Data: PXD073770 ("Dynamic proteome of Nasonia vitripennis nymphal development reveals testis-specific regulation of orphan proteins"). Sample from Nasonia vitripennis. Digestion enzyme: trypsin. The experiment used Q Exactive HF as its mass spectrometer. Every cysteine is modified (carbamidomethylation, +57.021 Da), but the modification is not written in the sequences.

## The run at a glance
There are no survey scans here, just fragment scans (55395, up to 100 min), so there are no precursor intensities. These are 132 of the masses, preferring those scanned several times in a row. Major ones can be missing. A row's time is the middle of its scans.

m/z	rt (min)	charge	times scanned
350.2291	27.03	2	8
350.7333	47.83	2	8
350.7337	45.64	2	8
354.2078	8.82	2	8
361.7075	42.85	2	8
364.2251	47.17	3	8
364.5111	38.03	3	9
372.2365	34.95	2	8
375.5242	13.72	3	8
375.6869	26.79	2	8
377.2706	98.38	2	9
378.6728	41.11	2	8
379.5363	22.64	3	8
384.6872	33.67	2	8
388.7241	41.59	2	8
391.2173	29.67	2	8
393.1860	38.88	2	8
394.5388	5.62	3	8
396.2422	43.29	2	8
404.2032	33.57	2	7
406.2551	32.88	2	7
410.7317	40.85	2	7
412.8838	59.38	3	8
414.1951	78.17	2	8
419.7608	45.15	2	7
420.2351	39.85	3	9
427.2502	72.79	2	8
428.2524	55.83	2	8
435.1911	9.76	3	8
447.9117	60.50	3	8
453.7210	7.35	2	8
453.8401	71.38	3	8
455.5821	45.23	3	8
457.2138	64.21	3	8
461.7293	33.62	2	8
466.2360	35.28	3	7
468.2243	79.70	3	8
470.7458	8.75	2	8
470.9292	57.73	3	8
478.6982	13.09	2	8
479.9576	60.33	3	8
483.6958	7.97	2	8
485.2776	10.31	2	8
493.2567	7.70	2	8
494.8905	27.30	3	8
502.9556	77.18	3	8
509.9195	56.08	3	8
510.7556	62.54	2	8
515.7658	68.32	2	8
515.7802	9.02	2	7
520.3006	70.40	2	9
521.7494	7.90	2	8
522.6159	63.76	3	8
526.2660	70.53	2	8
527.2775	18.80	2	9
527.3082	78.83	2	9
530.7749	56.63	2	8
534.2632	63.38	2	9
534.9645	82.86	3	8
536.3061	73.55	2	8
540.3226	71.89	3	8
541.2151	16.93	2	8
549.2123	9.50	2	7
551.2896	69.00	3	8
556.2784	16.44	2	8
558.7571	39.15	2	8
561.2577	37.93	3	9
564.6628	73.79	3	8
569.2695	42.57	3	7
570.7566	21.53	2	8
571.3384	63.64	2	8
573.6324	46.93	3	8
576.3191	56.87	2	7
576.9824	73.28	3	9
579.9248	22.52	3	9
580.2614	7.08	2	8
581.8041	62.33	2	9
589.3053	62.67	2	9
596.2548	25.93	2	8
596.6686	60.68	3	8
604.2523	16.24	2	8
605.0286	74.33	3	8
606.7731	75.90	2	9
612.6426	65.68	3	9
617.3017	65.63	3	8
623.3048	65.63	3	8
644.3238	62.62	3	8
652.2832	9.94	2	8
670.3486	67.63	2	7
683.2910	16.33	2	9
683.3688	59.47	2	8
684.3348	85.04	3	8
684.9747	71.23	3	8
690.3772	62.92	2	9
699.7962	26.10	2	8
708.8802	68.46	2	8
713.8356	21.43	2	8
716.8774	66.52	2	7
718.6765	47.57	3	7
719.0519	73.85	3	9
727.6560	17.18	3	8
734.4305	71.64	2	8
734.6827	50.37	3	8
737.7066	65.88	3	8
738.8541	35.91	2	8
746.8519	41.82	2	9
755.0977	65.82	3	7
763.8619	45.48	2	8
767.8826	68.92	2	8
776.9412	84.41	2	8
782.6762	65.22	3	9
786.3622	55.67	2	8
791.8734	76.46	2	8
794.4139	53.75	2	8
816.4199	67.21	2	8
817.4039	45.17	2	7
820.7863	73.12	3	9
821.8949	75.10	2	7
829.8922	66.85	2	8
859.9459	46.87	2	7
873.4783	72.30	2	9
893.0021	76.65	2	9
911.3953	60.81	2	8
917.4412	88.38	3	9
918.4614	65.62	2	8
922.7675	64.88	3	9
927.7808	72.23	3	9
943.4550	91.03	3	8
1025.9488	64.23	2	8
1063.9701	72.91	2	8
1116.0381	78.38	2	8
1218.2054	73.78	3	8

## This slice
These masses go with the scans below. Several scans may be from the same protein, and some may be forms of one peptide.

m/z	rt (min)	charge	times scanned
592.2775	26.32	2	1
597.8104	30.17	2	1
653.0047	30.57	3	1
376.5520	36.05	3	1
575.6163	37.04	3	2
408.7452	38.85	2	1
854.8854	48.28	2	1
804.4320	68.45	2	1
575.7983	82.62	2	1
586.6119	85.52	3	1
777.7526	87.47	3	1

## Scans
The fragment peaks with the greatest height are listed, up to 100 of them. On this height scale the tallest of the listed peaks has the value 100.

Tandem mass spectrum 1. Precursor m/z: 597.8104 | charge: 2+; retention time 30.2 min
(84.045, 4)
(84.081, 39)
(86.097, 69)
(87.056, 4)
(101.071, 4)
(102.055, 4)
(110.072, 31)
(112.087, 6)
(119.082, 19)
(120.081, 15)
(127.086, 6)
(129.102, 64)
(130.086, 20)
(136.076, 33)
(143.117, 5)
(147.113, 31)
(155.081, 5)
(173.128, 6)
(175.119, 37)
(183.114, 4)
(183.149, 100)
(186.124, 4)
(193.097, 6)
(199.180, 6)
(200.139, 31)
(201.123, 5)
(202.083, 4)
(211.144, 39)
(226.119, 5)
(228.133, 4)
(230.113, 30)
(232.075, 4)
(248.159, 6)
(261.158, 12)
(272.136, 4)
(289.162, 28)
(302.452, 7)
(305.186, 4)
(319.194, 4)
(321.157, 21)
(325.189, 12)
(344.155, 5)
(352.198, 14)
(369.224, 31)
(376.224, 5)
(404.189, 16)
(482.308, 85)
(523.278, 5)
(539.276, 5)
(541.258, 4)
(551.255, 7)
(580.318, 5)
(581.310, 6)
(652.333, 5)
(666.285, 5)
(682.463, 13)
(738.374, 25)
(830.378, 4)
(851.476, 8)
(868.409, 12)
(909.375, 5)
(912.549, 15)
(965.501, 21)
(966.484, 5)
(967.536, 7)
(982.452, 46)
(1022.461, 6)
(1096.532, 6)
Peptide: TQNIAQYAASK [near certain]
Explained peaks:
86.097 imm. L/I
129.102 y1-H2O
84.081 imm. K-NH3
136.076 imm. Y
147.113 y1
230.113 b2
738.374 y7
965.501 y9
130.086 y1-NH3
344.155 b3
539.276 y5
376.224 y4
87.056 imm. N
84.045 imm. Q-NH3
101.071 imm. Q
305.186 y3

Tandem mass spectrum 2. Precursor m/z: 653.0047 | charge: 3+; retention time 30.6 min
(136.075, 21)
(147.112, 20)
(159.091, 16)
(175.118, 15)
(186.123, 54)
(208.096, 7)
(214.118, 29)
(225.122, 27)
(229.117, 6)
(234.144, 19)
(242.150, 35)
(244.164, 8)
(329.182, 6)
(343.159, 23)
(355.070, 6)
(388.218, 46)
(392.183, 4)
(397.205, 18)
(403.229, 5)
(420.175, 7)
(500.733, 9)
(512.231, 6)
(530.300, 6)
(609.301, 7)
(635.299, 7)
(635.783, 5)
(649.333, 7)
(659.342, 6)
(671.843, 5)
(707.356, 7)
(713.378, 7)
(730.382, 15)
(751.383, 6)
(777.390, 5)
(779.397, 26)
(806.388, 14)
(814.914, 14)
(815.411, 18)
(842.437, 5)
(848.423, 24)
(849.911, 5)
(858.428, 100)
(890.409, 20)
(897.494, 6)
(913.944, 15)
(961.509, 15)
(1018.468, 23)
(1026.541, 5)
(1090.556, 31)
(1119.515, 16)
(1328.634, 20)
Peptide: LQSAGSASSAVREPIDGPSK [very likely]
Explained peaks:
858.428 y18 2+
388.218 y4
242.150 b2
225.122 b2-NH3
779.397 y16 2+
147.112 y1
234.144 y2
815.411 y17 2+ iso1
913.944 y19-NH3 2+
814.914 y17 2+
713.378 y7
329.182 b3
229.117 int(ID)
849.911 y18-NH3 2+
671.843 y13 2+

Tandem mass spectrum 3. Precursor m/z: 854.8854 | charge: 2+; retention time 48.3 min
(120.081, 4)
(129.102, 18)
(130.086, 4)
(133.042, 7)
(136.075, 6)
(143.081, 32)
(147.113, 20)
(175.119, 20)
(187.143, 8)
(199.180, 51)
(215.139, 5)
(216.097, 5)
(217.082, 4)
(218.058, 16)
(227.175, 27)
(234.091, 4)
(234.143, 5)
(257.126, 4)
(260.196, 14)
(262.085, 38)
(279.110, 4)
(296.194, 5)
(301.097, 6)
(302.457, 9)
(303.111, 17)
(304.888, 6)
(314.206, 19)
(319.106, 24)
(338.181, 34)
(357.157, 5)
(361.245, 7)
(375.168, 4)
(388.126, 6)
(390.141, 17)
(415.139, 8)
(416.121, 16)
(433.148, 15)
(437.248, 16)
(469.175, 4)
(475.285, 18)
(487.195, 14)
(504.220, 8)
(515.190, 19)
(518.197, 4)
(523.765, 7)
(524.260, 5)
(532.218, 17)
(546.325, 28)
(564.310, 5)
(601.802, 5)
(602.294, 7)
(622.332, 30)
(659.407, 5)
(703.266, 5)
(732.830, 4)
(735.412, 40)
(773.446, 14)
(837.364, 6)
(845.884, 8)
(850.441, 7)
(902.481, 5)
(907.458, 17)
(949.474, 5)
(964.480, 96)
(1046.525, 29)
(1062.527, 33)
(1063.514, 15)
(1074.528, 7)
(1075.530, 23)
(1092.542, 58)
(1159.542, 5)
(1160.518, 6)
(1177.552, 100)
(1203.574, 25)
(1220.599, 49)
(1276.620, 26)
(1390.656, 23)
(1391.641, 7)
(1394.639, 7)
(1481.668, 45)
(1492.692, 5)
Peptide: CGTNVDCENLANTLK [near certain]
Explained peaks:
1177.552 y10
1062.527 y9
546.325 y5
1276.620 y11
319.106 b3
1390.656 y12
147.113 y1
515.190 b5-NH3
475.285 y4
129.102 y1-H2O
532.218 b5
218.058 b2
416.121 b4-NH3
433.148 b4
260.196 y2
773.446 y7
415.139 b4-H2O
504.220 a5
845.884 precursor-H2O 2+
133.042 a1
361.245 y3
301.097 b3-H2O
1160.518 y10-NH3
659.407 y6
1159.542 y10-H2O
902.481 y8
130.086 y1-NH3

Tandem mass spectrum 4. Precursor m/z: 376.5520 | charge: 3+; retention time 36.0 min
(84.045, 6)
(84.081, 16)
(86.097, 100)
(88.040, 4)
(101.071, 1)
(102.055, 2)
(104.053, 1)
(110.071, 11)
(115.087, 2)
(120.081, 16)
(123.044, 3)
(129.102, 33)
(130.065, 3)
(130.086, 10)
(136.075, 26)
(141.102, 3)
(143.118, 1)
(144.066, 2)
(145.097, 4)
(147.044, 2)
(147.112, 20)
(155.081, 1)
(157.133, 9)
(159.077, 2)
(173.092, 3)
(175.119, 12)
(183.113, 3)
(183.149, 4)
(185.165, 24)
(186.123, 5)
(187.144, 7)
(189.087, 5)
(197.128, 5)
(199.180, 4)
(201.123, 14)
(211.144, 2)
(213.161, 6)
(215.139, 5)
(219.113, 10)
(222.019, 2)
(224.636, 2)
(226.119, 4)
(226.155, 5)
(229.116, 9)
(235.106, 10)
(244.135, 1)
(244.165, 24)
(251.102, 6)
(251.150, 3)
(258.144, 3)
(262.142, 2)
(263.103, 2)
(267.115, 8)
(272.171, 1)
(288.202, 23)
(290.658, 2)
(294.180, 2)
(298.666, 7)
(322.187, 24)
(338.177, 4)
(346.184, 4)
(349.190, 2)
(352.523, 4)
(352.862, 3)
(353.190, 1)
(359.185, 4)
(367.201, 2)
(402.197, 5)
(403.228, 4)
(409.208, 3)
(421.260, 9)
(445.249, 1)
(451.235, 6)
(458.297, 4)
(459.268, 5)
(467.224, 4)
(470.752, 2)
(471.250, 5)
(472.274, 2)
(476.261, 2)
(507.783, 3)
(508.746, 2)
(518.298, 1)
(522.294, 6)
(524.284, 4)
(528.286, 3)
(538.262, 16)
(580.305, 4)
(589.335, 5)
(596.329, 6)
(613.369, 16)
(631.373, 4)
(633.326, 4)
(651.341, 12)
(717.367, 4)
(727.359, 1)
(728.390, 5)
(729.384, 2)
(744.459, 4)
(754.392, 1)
Peptide: ITGKDPLDIR [near certain]
Explained peaks:
86.097 imm. L/I
244.165 a3
288.202 y2
613.369 y5
84.081 imm. K-NH3
175.119 y1
187.144 a2
596.329 y5-NH3
215.139 b2
728.390 y6
402.197 int(TGKD)
197.128 b2-H2O
88.040 imm. D
403.228 y3
507.783 y9 2+
258.144 b5 2+

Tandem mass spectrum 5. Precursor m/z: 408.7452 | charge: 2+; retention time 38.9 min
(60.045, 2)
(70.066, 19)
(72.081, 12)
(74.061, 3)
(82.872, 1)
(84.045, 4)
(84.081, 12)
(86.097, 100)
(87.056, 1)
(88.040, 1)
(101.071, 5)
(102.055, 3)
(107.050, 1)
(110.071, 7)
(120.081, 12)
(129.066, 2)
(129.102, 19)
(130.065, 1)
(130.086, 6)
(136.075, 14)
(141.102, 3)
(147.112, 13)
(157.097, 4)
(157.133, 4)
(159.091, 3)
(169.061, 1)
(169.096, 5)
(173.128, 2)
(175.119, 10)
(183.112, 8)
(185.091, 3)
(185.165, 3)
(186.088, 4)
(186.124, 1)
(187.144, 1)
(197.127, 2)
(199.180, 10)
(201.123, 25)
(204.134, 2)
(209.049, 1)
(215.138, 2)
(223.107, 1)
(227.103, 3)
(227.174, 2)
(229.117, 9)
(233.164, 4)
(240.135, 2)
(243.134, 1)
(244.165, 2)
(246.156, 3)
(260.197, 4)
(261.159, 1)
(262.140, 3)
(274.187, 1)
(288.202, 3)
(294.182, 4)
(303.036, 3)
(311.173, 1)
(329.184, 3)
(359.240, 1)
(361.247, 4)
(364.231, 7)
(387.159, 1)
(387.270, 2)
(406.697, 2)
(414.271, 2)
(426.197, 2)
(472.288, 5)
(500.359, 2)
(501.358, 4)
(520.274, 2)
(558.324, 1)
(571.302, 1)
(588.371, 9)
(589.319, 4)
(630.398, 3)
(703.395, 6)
Peptide: LDGGITLK [near certain]
Explained peaks:
86.097 imm. L/I
201.123 a2
129.102 y1-H2O
147.112 y1
84.081 imm. K-NH3
588.371 y6
229.117 b2
130.086 y1-NH3
703.395 y7
260.197 y2
361.247 y3
74.061 imm. T
329.184 int(GGIT)
88.040 imm. D

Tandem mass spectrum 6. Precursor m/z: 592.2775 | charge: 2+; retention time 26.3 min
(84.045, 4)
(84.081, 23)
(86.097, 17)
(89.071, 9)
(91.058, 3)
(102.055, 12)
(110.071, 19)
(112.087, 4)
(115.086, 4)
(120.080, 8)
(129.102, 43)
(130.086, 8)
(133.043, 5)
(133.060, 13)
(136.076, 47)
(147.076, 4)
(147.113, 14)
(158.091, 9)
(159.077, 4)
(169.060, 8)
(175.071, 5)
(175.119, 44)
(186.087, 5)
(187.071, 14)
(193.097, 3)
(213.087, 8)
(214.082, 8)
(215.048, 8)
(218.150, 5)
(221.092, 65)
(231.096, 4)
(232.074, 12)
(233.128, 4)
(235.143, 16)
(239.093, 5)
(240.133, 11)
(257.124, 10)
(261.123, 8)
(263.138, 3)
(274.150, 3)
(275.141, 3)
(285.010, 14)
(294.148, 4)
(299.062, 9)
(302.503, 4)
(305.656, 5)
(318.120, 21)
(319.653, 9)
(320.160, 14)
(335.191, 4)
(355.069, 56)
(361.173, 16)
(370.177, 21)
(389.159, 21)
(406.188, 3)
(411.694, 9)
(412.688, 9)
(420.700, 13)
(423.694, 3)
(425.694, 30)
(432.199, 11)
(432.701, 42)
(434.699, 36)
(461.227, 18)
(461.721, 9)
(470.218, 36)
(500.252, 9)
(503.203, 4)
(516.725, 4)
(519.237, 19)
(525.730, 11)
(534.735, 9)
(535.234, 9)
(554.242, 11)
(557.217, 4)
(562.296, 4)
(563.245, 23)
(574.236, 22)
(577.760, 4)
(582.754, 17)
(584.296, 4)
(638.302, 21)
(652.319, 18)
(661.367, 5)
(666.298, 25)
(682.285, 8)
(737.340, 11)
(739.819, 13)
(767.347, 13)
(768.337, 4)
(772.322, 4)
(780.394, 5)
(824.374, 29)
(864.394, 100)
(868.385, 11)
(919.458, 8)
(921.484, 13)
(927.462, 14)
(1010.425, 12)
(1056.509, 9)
Peptide: YGVPDTSESTK [near certain]
Explained peaks:
864.394 y8
221.092 b2
136.076 imm. Y
129.102 y1-H2O
432.701 y8 2+
84.081 imm. K-NH3
652.319 y6
147.113 y1
320.160 b3
767.347 y7
102.055 imm. E
130.086 y1-NH3
84.045 imm. E-H2O
335.191 y3
423.694 y8-H2O 2+
193.097 a2
Probable co-eluting peptide: SSGESAFSPCR, 2+, precursor 592.76. Ions: b2 175.071, y1 175.119, y3 432.199, y4 519.237, y5 666.298, y6 737.340, y7 824.374

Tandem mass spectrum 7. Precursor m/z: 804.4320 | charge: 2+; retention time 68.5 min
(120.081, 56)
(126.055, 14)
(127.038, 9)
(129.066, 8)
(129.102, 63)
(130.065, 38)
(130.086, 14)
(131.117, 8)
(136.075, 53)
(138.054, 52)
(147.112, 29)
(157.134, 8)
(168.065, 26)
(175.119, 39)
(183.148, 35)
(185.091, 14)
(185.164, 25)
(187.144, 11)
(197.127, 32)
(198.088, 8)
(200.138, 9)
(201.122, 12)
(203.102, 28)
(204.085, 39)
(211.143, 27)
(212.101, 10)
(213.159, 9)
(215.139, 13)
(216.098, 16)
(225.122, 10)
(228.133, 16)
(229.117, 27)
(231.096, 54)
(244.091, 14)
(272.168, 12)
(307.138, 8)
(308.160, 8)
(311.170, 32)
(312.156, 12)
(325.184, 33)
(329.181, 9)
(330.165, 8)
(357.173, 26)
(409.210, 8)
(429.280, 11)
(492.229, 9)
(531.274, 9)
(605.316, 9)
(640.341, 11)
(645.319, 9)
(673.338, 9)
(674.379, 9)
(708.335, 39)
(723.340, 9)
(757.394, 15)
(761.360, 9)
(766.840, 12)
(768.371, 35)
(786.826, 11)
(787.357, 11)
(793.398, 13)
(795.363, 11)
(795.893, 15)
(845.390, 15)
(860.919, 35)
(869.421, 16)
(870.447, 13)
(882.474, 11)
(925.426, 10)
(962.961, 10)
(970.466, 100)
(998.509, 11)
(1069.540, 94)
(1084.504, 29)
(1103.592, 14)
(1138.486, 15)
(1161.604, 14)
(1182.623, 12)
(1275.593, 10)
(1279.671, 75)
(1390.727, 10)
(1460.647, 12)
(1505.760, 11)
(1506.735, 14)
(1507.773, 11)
Peptide: LTNPIVTTYIDTEK [near certain]
Explained peaks:
970.466 y8
1069.540 y9
1279.671 y11
129.102 y1-H2O
136.075 imm. Y
768.371 y6
325.184 int(NPI)
311.170 b3-H2O
197.127 b2-H2O
147.112 y1
869.421 y7
130.086 y1-NH3
215.139 b2
312.156 b3-NH3
1182.623 y10
187.144 a2
640.341 y11 2+
492.229 y4
329.181 b3
605.316 y5
330.165 int(IDT)
409.210 b4-NH3

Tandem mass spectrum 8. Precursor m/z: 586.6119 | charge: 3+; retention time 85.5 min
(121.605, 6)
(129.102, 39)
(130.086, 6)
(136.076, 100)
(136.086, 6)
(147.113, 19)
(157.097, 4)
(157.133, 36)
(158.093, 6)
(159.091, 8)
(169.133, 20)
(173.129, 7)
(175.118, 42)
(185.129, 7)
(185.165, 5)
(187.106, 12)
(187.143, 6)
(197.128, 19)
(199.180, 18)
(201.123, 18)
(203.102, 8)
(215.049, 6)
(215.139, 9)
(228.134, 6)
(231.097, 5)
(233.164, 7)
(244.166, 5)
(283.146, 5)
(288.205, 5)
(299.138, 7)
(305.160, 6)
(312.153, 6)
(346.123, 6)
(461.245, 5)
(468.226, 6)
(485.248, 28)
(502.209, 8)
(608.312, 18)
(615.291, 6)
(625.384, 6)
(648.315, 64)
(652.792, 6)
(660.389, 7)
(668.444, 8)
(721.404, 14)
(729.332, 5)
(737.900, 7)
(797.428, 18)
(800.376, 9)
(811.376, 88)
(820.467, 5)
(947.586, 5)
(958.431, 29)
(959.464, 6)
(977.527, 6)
Peptide: unidentified

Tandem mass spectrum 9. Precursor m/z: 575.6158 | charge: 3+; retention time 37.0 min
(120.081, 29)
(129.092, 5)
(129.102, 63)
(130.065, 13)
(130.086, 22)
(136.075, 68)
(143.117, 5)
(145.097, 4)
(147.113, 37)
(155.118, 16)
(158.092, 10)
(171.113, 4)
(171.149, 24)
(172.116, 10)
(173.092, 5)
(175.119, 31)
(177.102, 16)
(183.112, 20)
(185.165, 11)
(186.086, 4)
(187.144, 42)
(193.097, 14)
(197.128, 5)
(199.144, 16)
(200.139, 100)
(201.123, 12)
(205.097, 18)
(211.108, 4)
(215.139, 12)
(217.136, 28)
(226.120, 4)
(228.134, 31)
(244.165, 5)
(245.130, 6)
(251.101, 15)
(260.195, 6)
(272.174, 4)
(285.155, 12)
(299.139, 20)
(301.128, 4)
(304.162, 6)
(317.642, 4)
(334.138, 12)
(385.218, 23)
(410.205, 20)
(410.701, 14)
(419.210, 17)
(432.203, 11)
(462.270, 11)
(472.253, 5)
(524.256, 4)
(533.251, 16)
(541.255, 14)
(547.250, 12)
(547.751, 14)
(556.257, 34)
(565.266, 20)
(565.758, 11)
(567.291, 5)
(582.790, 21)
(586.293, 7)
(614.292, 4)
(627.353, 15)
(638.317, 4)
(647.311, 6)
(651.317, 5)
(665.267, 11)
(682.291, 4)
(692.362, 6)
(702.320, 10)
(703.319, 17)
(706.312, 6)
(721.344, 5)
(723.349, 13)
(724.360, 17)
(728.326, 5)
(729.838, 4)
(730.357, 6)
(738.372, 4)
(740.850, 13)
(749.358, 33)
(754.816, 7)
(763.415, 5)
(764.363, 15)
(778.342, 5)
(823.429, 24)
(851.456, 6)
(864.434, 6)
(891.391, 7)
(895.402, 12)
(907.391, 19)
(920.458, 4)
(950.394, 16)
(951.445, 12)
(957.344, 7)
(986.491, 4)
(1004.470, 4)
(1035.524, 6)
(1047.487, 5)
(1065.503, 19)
Peptide: NLGFEVNDLHNSTHK [near certain]
Explained peaks:
200.139 a2
129.102 y1-H2O
147.113 y1
749.358 y13 2+
228.134 b2
120.081 imm. F
385.218 y3
130.086 y1-NH3
582.790 y10 2+
410.205 y7-NH3 2+
1065.503 y9
533.251 y9 2+
740.850 y13-NH3 2+
723.349 y6
285.155 b3
334.138 int(GFE)
586.293 y5
647.311 y11 2+
721.344 b13 2+
1047.487 y9-H2O
472.253 y4
211.108 b2-NH3
524.256 y9-H2O 2+

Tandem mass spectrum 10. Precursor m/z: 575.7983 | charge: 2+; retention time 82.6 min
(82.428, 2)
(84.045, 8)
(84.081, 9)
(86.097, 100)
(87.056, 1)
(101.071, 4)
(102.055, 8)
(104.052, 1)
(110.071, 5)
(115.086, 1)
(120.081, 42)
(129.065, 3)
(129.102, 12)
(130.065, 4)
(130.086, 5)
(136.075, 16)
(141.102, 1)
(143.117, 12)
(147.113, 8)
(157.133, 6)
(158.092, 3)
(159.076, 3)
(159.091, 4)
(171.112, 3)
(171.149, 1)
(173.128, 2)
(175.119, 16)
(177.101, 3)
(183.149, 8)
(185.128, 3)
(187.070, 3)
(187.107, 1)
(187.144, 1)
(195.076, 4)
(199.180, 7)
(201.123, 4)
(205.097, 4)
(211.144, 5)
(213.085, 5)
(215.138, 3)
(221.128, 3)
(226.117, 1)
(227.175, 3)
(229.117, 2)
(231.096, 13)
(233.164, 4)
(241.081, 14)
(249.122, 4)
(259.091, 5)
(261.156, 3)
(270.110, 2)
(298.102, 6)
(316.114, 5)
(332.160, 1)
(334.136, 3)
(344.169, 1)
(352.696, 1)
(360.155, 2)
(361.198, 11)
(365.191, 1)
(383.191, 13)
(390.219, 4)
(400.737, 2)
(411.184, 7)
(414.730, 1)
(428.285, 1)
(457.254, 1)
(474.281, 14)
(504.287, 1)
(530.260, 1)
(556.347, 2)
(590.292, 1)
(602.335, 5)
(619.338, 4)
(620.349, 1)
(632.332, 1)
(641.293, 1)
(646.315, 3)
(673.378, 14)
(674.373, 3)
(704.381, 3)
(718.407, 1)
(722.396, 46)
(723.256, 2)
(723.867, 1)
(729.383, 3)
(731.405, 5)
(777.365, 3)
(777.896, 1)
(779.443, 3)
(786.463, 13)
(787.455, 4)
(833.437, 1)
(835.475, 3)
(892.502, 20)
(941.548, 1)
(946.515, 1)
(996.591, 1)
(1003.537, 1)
Peptide: EEGLFTLWR [near certain]
Explained peaks:
86.097 imm. L/I
722.396 y5
120.081 imm. F
892.502 y7
175.119 y1
474.281 y3
241.081 b2-H2O
231.096 a2
143.117 int(GL-CO)
361.198 y2
102.055 a1
84.045 imm. E-H2O
411.184 b4-H2O
298.102 b3-H2O
316.114 b3
259.091 b2
159.091 imm. W
249.122 int(FT)
159.076 int(EG-CO)
704.381 y5-H2O
187.070 int(EG)
171.112 int(GL)
835.475 y6
215.138 int(TL)
158.092 y1-NH3
221.128 int(FT-CO)
457.254 y3-NH3
1003.537 y8-H2O
187.144 int(TL-CO)
352.696 y5-H2O 2+
344.169 y2-NH3

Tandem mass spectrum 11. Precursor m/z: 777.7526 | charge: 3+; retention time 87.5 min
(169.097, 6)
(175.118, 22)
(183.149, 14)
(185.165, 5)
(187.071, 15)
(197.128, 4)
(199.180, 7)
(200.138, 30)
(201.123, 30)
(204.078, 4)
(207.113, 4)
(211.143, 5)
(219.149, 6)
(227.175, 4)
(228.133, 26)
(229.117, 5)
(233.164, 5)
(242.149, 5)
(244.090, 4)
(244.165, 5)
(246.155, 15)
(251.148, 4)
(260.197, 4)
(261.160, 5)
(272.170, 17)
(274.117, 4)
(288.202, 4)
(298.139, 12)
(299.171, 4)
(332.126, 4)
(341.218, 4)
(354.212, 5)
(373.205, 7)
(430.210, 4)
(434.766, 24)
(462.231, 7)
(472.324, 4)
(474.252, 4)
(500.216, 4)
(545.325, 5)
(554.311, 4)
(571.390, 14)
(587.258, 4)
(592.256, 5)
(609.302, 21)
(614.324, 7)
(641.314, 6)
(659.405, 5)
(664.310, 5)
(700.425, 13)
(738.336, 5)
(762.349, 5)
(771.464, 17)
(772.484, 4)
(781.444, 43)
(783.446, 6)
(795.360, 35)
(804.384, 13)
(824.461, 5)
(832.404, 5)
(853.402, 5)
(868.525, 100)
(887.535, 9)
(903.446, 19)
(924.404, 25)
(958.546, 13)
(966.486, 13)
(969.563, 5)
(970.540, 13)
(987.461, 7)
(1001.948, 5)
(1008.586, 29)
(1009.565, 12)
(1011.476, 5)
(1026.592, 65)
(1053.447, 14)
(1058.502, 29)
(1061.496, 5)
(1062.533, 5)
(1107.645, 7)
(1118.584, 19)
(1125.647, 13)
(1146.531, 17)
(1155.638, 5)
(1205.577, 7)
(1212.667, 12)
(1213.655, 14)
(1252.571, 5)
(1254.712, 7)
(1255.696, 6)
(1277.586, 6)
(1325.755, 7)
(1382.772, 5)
Peptide: AGLGMLAGCVGAFVGTPAEVALIR with an M+1 precursor [near certain]
Explained peaks:
868.525 y8
1026.592 y10
1058.502 b12
1008.586 y10-H2O
228.133 int(GLG)
434.766 y8 2+
175.118 y1
771.464 y7
571.390 y5
1125.647 y11
700.425 y6
1009.565 y10-NH3
298.139 int(PAE)
1107.645 y11-H2O
1254.712 y12-H2O
987.461 b11
1205.577 b13
614.324 b7
1325.755 y13-H2O
1255.696 y12-NH3
969.563 y9
1382.772 y14-H2O
242.149 b3
288.202 y2
430.210 b5
472.324 y4
299.171 b4

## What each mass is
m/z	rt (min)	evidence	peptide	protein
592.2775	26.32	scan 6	YGVPDTSESTK	Tubulin-specific chaperone E (A0A7M7G6F1)
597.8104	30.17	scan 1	TQNIAQYAASK	Indole-3-acetaldehyde oxidase (A0A7M7HAK7)
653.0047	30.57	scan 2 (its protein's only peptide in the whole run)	LQSAGSASSAVREPIDGPSK	Uncharacterized protein (A0A7M7LQV8) (rests on one peptide)
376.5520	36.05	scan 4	ITGKDPLDIR	Indole-3-acetaldehyde oxidase (A0A7M7HAK7)
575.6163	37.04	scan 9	NLGFEVNDLHNSTHK	Caspase-1 (A0A7M7GET5)
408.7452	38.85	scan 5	LDGGITLK	Caspase-1 (A0A7M7GET5)
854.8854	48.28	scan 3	CGTNVDCENLANTLK	Caspase-1 (A0A7M7GET5)
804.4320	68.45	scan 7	LTNPIVTTYIDTEK	Ankyrin repeat domain-containing protein (A0A7M7Q3A6)
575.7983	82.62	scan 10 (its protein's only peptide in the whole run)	EEGLFTLWR	Mitochondrial 2-oxoglutarate/malate carrier protein (A0A7M7G793) (rests on one peptide)
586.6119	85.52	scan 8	no label	-
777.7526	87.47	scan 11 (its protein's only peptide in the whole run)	AGLGMLAGCVGAFVGTPAEVALIR with an M+1 precursor	Mitochondrial 2-oxoglutarate/malate carrier protein (A0A7M7G793) (rests on one peptide)

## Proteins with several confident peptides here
- Scans 1 and 4: 2 peptides of Indole-3-acetaldehyde oxidase (A0A7M7HAK7). These scans cover residues 666-676 and 924-933 of its 1286 residues.
- Scans 3, 5 and 9: 3 peptides of Caspase-1 (100115867, A0A7M7GET5). These scans cover residues 62-91 and 165-172 of its 284 residues.
- Scans 10 and 11: 2 peptides of Mitochondrial 2-oxoglutarate/malate carrier protein (100121662, A0A7M7G793). These scans cover residues 102-125 and 153-161 of its 290 residues.